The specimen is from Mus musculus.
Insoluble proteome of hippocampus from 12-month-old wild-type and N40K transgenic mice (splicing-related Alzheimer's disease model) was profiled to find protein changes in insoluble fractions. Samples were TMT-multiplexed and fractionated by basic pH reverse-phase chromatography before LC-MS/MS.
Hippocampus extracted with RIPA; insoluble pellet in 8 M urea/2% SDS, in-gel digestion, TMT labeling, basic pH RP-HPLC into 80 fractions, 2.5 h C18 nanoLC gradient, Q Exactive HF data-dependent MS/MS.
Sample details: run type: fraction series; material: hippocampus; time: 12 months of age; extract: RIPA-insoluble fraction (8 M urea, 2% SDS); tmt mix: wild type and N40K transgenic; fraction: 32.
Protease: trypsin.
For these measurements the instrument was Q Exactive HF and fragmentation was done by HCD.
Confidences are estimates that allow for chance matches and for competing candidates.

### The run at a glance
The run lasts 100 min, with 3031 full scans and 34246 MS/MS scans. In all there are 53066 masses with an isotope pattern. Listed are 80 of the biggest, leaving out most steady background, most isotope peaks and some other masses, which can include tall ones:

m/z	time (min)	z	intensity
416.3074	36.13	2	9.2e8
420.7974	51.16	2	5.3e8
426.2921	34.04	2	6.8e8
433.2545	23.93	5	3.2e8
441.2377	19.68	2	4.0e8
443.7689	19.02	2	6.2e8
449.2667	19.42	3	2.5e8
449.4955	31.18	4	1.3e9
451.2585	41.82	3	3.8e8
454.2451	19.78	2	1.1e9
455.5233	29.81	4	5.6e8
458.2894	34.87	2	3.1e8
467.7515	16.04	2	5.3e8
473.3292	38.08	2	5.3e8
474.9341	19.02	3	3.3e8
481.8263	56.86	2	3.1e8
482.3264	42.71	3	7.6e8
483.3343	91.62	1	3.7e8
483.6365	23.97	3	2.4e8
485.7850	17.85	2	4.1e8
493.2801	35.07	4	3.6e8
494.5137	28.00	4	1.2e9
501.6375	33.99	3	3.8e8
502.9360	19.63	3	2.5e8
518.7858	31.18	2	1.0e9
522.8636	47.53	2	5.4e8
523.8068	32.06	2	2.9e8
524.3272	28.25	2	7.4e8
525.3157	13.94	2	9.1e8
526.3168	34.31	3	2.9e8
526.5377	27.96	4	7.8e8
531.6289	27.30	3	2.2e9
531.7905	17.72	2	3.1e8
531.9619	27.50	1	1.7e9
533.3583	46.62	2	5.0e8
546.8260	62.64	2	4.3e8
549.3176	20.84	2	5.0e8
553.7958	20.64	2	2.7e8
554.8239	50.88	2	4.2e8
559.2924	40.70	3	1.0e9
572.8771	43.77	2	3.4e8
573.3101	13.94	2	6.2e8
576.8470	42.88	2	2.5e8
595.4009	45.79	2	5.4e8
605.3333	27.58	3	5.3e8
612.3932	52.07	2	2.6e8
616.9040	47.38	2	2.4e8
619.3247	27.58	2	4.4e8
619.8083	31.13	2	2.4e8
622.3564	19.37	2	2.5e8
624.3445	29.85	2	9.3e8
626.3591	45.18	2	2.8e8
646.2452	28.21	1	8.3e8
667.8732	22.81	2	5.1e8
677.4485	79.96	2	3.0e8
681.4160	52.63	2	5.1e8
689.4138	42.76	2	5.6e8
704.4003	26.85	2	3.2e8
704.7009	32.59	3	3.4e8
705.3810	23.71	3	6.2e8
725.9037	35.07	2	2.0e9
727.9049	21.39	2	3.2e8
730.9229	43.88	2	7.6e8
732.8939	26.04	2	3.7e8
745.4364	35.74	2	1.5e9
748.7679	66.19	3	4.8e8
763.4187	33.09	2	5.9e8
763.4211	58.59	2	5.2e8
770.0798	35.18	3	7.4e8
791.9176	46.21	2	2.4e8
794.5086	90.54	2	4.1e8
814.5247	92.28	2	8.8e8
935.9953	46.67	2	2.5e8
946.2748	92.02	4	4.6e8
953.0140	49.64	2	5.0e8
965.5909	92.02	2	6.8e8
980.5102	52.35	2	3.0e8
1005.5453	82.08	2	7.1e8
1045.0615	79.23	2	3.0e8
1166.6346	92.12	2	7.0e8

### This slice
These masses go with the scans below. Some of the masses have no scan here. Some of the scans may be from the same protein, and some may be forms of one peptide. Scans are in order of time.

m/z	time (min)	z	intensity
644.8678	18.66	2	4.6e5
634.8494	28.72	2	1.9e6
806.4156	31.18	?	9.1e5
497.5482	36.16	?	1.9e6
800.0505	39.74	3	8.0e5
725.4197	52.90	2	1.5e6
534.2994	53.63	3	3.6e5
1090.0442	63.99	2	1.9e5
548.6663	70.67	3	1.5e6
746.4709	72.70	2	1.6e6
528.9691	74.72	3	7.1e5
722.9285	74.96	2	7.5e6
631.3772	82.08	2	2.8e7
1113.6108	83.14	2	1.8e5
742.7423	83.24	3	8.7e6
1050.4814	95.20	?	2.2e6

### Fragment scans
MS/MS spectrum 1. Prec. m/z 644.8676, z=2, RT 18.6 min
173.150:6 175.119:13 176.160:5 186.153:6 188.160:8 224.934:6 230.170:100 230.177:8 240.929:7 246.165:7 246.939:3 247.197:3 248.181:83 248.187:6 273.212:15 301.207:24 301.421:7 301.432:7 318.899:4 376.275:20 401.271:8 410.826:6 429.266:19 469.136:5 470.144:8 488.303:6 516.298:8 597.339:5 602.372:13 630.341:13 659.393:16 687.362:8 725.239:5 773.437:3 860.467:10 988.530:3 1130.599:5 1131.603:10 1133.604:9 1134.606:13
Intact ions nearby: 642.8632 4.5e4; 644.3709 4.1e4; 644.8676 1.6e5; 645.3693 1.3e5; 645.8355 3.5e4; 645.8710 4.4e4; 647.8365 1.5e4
Proposed peptide: (tmt)-AQSNGPEK(tmt) - secure
From: Afadin (Afdn, Q9QZQ1)
Peaks accounted for: intact tag 230.170, a1 273.212, b1 301.207, y1 376.275, a2 401.271, b2 429.266, a3 488.303, b3 516.298, y3 602.372, b4 630.341, y4 659.393, b5 687.362, y5 773.437, y6 860.467, y7 988.530

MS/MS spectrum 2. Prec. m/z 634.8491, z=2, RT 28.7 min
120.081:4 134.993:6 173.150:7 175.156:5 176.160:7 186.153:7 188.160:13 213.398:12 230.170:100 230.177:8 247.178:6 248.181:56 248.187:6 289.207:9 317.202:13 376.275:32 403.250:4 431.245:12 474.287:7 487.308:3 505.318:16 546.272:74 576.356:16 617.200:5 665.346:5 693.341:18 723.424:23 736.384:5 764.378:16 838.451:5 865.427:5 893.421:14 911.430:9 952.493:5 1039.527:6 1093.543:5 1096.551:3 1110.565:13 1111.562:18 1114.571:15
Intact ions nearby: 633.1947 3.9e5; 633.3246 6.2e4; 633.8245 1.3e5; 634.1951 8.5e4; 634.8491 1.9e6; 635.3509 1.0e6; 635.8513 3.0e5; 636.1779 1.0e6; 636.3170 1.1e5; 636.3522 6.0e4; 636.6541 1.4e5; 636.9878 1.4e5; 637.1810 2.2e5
Proposed peptide: (tmt)-SNDFAEK(tmt) - secure
From: Lysocardiolipin acyltransferase 1 (Lclat1, Q3UN02)
Peaks accounted for: F immonium 120.081, intact tag 230.170, a1 289.207, b1 317.202, y1 376.275, a2 403.250, b2 431.245, y2-H2O 487.308, y2 505.318, b3 546.272, y3 576.356, a4 665.346, b4 693.341, y4 723.424, a5 736.384, b5 764.378, y5 838.451, a6 865.427, b6 893.421, y6 952.493

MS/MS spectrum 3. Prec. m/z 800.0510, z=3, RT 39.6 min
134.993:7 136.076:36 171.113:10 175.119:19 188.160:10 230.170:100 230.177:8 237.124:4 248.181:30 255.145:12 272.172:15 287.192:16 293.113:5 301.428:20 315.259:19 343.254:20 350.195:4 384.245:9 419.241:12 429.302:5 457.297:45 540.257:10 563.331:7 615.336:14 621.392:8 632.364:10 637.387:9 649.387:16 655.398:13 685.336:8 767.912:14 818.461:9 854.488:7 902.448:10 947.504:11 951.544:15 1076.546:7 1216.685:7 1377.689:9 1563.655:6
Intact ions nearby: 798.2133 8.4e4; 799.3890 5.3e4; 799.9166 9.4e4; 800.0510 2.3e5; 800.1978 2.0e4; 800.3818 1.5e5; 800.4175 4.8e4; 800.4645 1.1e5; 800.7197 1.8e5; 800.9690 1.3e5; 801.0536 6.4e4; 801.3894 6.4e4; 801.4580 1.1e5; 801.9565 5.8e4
Proposed peptide: (tmt)-LNPTYEEQDC(cam)GTEGRFPR - secure
From: SH2 domain-containing protein 5 (Sh2d5, Q8JZW5)
Peaks accounted for: Y immonium 136.076, y1 175.119, intact tag 230.170, y2-NH3 255.145, y2 272.172, internal-YE 293.113, a1 315.259, b1 343.254, y3 419.241, a2 429.302, b2 457.297, y9 2+ 540.257, y5-NH3 615.336, y5 632.364, b4-H2O 637.387, b4 655.398, b5 818.461, y8-NH3 902.448, b6 947.504, b7 1076.546, y13-NH3 1563.655
Probable second peptide in the scan: (tmt)-GPPPAPPPPPPPPR, charge 2, m/z 800.47; its peaks: b2 384.245, y5 563.331, b5 649.387, y8 854.488, y9 951.544, y12 1216.685

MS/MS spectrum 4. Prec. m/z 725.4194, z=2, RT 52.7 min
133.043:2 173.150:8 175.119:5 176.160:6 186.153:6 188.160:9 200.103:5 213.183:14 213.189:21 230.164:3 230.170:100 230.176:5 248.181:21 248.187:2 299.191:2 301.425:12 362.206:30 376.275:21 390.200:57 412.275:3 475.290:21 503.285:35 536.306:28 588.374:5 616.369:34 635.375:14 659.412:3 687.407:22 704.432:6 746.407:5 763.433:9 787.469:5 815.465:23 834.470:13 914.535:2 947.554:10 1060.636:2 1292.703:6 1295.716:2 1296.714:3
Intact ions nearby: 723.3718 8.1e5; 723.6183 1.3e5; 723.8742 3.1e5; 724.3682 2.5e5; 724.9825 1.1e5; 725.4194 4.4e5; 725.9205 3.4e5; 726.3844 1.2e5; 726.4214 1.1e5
Proposed peptide: (tmt)-C(cam)ILAQVC(cam)K(tmt) - secure
From: F-box/LRR-repeat protein 16 (Fbxl16, A2RT62)
Peaks accounted for: C(cam) immonium 133.043, internal-AQ 200.103, intact tag 230.170, a1 362.206, y1 376.275, b1 390.200, a2 475.290, b2 503.285, y2 536.306, a3 588.374, b3 616.369, y3 635.375, a4 659.412, b4 687.407, y4-NH3 746.407, y4 763.433, a5 787.469, b5 815.465, y5 834.470, b6 914.535, y6 947.554, y7 1060.636

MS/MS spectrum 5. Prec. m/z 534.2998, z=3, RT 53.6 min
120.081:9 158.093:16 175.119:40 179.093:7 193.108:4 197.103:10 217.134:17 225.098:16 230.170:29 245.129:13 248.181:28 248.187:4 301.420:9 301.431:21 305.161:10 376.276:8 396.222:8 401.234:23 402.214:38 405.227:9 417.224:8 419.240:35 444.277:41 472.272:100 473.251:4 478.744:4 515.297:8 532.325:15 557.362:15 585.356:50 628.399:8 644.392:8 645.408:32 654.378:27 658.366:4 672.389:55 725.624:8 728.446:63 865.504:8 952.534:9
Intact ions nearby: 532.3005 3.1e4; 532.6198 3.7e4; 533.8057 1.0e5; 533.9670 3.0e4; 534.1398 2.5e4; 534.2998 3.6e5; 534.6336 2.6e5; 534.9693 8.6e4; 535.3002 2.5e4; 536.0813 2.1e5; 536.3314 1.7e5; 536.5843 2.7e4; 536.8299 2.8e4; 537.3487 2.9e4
Proposed peptide: (tmt)-GGGAISHM(ox)LLPFR - secure
From: Epimerase family protein SDR39U1 (Sdr39u1, Q5M8N4)
Peaks accounted for: F immonium 120.081, y1-NH3 158.093, y1 175.119, internal-SH-CO 197.103, internal-PF-CO 217.134, internal-SH 225.098, intact tag 230.170, internal-PF 245.129, y2-NH3 305.161, b7-H2O 2+ 396.222, b3 401.234, y3-NH3 402.214, b7 2+ 405.227, y3 419.240, a4 444.277, b4 472.272, b8 2+ 478.744, y4-NH3 515.297, y4 532.325, a5 557.362, b5 585.356, a6 644.392, y5 645.408, b6-H2O 654.378, b6 672.389, y6-CH4SO 728.446, y7-CH4SO 865.504, y8-CH4SO 952.534

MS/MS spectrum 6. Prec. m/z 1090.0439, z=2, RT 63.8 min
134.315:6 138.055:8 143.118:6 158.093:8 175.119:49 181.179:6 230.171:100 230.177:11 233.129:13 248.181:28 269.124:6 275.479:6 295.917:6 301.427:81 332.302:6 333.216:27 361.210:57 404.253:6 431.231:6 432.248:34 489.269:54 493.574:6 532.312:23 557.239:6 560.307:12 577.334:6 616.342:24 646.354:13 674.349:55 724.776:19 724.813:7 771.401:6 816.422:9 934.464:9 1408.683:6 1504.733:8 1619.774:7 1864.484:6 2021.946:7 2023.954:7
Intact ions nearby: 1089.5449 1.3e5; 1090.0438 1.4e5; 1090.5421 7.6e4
Proposed peptide: (tmt)-MAGANPYLGEEAEGLAAER isolated at M+1 - secure
From: T-box brain protein 1 (Tbr1, Q64336)
Peaks accounted for: y1-NH3 158.093, y1 175.119, intact tag 230.171, a1 333.216, b1 361.210, a2 404.253, internal-PYLG 431.231, b2 432.248, b3 489.269, a4 532.312, b4 560.307, y6 616.342, a5 646.354, b5 674.349, b6 771.401, y8 816.422, b7 934.464, y14 1504.733

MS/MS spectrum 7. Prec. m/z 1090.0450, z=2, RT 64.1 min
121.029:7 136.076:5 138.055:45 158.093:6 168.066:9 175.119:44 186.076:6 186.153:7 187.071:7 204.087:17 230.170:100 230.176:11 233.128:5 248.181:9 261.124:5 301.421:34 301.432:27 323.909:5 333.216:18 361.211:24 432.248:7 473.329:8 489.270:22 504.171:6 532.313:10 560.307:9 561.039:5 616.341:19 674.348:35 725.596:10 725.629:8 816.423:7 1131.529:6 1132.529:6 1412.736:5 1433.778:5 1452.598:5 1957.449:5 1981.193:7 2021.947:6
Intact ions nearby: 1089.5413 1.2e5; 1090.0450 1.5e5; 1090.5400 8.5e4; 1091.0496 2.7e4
Proposed peptide: (tmt)-MAGANPYLGEEAEGLAAER isolated at M+1 - secure
From: T-box brain protein 1 (Tbr1, Q64336)
Peaks accounted for: Y immonium 136.076, y1-NH3 158.093, y1 175.119, intact tag 230.170, a1 333.216, b1 361.211, b2 432.248, b3 489.270, a4 532.313, b4 560.307, y6 616.341, b5 674.348, y8 816.423, y11 1131.529, y11 13C 1132.529

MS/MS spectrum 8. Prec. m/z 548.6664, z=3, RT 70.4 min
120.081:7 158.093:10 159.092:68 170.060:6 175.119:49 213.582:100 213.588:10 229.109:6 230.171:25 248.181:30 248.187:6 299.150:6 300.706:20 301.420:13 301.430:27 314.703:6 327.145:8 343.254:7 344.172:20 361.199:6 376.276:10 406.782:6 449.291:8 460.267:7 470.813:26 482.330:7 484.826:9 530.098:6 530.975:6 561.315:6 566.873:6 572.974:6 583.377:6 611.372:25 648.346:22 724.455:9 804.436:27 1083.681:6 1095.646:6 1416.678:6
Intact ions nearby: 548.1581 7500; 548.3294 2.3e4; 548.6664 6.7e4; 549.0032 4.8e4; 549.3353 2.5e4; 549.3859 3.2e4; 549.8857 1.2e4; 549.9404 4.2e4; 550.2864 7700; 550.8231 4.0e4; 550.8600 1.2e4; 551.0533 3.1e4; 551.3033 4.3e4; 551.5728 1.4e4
Proposed peptide: (tmt)-LREIVGVSTVWR - secure
From: Acyl-coenzyme A thioesterase 9, mitochondrial (Acot9, Q9R0X4)
Peaks accounted for: y1-NH3 158.093, W immonium 159.092, y1 175.119, intact tag 230.171, b3 2+ 314.703, b1 343.254, y2-NH3 344.172, y2 361.199, b6 2+ 449.291, y3 460.267, b2-NH3 482.330, y4 561.315, b3-NH3 611.372, y5 648.346, b4-NH3 724.455, y7 804.436, b8 1083.681

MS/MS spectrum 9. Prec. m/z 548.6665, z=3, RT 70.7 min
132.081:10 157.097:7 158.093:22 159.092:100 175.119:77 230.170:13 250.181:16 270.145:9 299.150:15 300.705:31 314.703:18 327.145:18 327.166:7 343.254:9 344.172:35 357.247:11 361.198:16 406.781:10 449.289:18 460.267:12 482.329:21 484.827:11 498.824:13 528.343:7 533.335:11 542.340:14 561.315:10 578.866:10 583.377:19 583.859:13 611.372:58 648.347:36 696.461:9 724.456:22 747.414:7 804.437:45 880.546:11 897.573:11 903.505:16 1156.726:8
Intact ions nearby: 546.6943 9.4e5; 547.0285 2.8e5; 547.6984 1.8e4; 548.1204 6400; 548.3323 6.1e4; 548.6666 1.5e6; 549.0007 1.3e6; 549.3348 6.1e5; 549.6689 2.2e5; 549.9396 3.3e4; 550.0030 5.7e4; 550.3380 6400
The same precursor as scan 8 and at about the same time. The peaks in common include scan 8's b3 2+, b6 2+, y1, y2, y3, y4, y5 and y7.
Proposed peptide: (tmt)-LREIVGVSTVWR - secure
From: Acyl-coenzyme A thioesterase 9, mitochondrial (Acot9, Q9R0X4)
Peaks accounted for: internal-VG 157.097, y1-NH3 158.093, W immonium 159.092, y1 175.119, intact tag 230.170, b2 2+ 250.181, b3 2+ 314.703, b1 343.254, y2-NH3 344.172, y2 361.198, b6 2+ 449.289, y3 460.267, b2-NH3 482.329, b7 2+ 498.824, b8-H2O 2+ 533.335, b8 2+ 542.340, y4 561.315, b9-H2O 2+ 583.859, b3-NH3 611.372, y5 648.347, b4-NH3 724.456, y6 747.414, y7 804.437, b6-NH3 880.546, b6 897.573, y8 903.505

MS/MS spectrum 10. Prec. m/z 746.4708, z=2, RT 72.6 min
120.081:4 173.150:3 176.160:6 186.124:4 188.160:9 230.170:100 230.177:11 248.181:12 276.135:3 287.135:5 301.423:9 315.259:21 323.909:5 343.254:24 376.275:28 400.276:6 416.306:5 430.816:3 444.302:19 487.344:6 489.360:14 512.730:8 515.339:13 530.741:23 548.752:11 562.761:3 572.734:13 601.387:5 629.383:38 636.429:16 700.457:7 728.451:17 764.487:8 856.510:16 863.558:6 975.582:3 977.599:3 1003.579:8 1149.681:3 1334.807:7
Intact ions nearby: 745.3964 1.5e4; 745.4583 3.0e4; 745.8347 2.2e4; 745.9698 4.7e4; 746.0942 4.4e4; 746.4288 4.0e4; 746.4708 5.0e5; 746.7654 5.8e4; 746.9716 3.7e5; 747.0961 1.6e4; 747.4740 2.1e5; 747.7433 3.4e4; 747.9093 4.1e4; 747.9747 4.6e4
Proposed peptide: (tmt)-LTANVQFIK(tmt) - secure
From: N-acylethanolamine-hydrolyzing acid amidase (Naaa, Q9D7V9)
Peaks accounted for: F immonium 120.081, intact tag 230.170, internal-QF 276.135, internal-TAN 287.135, a1 315.259, b1 343.254, y1 376.275, a2 416.306, b2 444.302, a3 487.344, y2 489.360, b3 515.339, a4 601.387, b4 629.383, y3 636.429, a5 700.457, b5 728.451, y4 764.487, b6 856.510, y5 863.558, a7 975.582, y6 977.599, b7 1003.579, y8 1149.681

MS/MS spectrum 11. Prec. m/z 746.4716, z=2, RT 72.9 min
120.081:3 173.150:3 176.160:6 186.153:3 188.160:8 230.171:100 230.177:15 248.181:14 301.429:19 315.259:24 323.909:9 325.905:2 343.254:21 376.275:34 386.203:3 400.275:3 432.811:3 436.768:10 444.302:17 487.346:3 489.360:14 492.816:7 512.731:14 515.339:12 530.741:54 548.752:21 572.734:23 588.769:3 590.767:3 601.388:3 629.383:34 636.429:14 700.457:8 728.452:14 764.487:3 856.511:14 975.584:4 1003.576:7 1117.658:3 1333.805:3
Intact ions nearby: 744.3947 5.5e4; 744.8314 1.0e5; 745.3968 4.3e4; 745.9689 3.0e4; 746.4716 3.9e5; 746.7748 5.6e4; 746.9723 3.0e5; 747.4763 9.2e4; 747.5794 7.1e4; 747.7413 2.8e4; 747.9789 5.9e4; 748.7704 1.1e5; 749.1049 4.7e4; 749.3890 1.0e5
Same precursor as scan 10 and at about the same time. Recurring here: scan 10's b4, b5, b6, b7, y1, y2, y3 and y4.
Proposed peptide: (tmt)-LTANVQFIK(tmt) - secure
From: N-acylethanolamine-hydrolyzing acid amidase (Naaa, Q9D7V9)
Peaks accounted for: F immonium 120.081, intact tag 230.171, a1 315.259, b1 343.254, y1 376.275, internal-TANV 386.203, b2 444.302, a3 487.346, y2 489.360, b3 515.339, a4 601.388, b4 629.383, y3 636.429, a5 700.457, b5 728.452, y4 764.487, b6 856.511, a7 975.584, b7 1003.576

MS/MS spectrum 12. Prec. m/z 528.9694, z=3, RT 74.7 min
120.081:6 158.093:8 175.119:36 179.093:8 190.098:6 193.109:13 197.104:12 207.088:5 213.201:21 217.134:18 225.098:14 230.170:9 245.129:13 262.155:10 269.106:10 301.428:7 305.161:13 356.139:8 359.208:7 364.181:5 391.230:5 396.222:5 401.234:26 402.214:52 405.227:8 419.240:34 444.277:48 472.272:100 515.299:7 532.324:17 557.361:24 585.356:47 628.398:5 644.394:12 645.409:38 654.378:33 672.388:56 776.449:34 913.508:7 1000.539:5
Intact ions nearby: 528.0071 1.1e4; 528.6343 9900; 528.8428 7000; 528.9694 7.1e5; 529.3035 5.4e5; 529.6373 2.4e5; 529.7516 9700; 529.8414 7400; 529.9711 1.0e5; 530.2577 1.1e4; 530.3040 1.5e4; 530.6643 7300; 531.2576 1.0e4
Relative to scan 5, the neutral mass is about 15.99 Da lighter. Shared peaks include that scan's b4, b5, b6, b7 2+, y1, y3, y4 and y5.
Proposed peptide: (tmt)-GGGAISHMLLPFR - secure
From: Epimerase family protein SDR39U1 (Sdr39u1, Q5M8N4)
Peaks accounted for: F immonium 120.081, y1-NH3 158.093, y1 175.119, internal-SH-CO 197.104, internal-SH-H2O 207.088, internal-PF-CO 217.134, internal-SH 225.098, intact tag 230.170, internal-PF 245.129, internal-HM 269.106, y2-NH3 305.161, internal-SHM 356.139, b7-H2O 2+ 396.222, b3 401.234, y3-NH3 402.214, b7 2+ 405.227, y3 419.240, a4 444.277, b4 472.272, y4-NH3 515.299, y4 532.324, a5 557.361, b5 585.356, a6 644.394, y5 645.409, b6-H2O 654.378, b6 672.388, y6 776.449, y7 913.508, y8 1000.539

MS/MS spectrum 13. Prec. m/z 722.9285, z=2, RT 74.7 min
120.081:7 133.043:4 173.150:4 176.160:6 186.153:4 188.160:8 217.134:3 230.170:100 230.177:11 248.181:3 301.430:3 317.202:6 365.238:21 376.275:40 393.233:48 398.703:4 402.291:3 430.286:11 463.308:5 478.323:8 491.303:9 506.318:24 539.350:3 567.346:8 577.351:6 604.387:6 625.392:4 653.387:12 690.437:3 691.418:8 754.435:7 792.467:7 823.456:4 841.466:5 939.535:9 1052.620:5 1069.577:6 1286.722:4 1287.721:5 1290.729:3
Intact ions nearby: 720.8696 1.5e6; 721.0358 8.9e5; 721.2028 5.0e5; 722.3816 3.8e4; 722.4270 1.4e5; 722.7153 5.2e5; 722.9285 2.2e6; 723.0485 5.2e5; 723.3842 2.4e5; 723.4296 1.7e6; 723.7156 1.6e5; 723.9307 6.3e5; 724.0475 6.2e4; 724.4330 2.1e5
Proposed peptide: (tmt)-YIFTSLDK(tmt) - secure
From: Rho guanine nucleotide exchange factor 2 (Arhgef2, Q60875)
Peaks accounted for: F immonium 120.081, intact tag 230.170, a1 365.238, y1 376.275, b1 393.233, a2 478.323, y2 491.303, b2 506.318, y3 604.387, a3 625.392, b3 653.387, y4 691.418, b4 754.435, y5 792.467, b5-H2O 823.456, b5 841.466, y6 939.535, y7 1052.620, b7 1069.577

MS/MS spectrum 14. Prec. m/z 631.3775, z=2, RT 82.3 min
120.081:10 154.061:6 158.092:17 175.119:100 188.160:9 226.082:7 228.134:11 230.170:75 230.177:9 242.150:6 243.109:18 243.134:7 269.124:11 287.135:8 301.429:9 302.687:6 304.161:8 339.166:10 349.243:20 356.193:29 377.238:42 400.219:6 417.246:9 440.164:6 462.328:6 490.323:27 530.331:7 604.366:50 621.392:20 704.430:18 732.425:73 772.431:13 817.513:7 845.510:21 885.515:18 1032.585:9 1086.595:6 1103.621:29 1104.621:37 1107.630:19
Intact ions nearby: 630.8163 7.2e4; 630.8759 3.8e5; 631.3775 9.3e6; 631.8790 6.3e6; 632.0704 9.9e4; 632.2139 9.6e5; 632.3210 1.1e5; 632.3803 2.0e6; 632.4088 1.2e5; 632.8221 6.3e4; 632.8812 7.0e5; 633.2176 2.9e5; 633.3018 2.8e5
Proposed peptide: (tmt)-FLNQLLER - secure
From: Rho guanine nucleotide exchange factor 2 (Arhgef2, Q60875)
Peaks accounted for: F immonium 120.081, y1-NH3 158.092, y1 175.119, internal-LN 228.134, intact tag 230.170, internal-QL 242.150, internal-NQ 243.109, internal-LE 243.134, y2-NH3 287.135, y2 304.161, a1 349.243, internal-LNQ 356.193, b1 377.238, y3-NH3 400.219, y3 417.246, a2 462.328, b2 490.323, y4 530.331, b3 604.366, a4 704.430, b4 732.425, y6 772.431, a5 817.513, b5 845.510, y7 885.515

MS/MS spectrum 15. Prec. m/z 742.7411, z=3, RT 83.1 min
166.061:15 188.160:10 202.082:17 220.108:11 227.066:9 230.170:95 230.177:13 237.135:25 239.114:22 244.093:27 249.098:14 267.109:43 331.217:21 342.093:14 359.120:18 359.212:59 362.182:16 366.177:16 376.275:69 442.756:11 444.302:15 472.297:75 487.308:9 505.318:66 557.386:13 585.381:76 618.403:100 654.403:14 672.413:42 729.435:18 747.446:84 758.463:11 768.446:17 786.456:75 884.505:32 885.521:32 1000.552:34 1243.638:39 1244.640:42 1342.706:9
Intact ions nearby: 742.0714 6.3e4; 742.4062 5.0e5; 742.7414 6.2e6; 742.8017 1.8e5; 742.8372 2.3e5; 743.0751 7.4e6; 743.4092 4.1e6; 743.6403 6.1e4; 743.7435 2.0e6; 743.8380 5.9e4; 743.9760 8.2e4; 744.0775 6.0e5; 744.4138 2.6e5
Proposed peptide: (tmt)-ELLSNVDQDVHELEK(tmt) - secure
From: Rho guanine nucleotide exchange factor 2 (Arhgef2, Q60875)
Peaks accounted for: internal-SN 202.082, intact tag 230.170, internal-VH 237.135, internal-HE-CO 239.114, internal-DQ 244.093, internal-HE-H2O 249.098, internal-HE 267.109, a1 331.217, internal-DQD 359.120, b1 359.212, internal-VHE 366.177, y1 376.275, y5 2+ 442.756, a2 444.302, b2 472.297, y2-H2O 487.308, y2 505.318, a3 557.386, b3 585.381, y3 618.403, b4-H2O 654.403, b4 672.413, y4-H2O 729.435, y4 747.446, a5 758.463, b5-H2O 768.446, b5 786.456, y5 884.505, b6 885.521, b7 1000.552, b9 1243.638, b9 13C 1244.640, b10 1342.706

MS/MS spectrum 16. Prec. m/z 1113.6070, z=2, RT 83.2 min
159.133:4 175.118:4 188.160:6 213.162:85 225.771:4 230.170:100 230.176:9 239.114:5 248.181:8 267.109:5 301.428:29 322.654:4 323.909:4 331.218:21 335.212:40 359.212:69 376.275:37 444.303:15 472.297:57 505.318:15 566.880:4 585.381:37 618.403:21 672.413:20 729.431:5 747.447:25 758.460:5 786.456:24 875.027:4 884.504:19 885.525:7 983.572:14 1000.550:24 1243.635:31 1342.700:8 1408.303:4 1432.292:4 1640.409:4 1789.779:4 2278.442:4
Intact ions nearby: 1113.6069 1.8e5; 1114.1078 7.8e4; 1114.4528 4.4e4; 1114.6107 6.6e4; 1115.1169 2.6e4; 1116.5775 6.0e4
The same neutral mass as scan 15, at another charge and at about the same time. The peaks in common include scan 15's b7, b9, b10, y1, y2, y3, y4 and y5.
Proposed peptide: (tmt)-ELLSNVDQDVHELEK(tmt) - secure
From: Rho guanine nucleotide exchange factor 2 (Arhgef2, Q60875)
Peaks accounted for: intact tag 230.170, internal-HE-CO 239.114, internal-HE 267.109, a1 331.218, b1 359.212, y1 376.275, a2 444.303, b2 472.297, y2 505.318, b3 585.381, y3 618.403, b4 672.413, y4-H2O 729.431, y4 747.447, a5 758.460, b5 786.456, y5 884.504, b6 885.525, y6 983.572, b7 1000.550, b9 1243.635, b10 1342.700

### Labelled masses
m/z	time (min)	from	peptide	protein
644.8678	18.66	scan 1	(tmt)-AQSNGPEK(tmt)	Afdn
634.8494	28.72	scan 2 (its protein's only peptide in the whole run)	(tmt)-SNDFAEK(tmt)	Lclat1 (rests on one peptide)
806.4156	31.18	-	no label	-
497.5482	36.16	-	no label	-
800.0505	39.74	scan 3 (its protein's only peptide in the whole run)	(tmt)-LNPTYEEQDC(cam)GTEGRFPR	Sh2d5 (rests on one peptide)
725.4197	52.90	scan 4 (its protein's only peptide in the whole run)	(tmt)-C(cam)ILAQVC(cam)K(tmt)	Fbxl16 (rests on one peptide)
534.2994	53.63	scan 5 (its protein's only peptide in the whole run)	(tmt)-GGGAISHM(ox)LLPFR	Sdr39u1 (rests on one peptide)
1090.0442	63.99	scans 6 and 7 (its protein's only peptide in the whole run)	(tmt)-MAGANPYLGEEAEGLAAER isolated at M+1	Tbr1 (rests on one peptide)
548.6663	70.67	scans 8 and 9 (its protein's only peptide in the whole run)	(tmt)-LREIVGVSTVWR	Acot9 (rests on one peptide)
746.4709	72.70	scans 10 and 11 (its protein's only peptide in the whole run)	(tmt)-LTANVQFIK(tmt)	Naaa (rests on one peptide)
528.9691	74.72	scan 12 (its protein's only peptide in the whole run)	(tmt)-GGGAISHMLLPFR	Sdr39u1 (rests on one peptide)
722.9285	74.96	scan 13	(tmt)-YIFTSLDK(tmt)	Arhgef2
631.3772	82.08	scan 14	(tmt)-FLNQLLER	Arhgef2
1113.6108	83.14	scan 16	(tmt)-ELLSNVDQDVHELEK(tmt)	Arhgef2
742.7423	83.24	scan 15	(tmt)-ELLSNVDQDVHELEK(tmt)	Arhgef2
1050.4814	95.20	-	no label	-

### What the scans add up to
- Scans 13, 14, 15 and 16: 3 peptides of Rho guanine nucleotide exchange factor 2 (Arhgef2, Q60875). These scans cover residues 294-301, 425-439 and 511-518 of its 985 residues.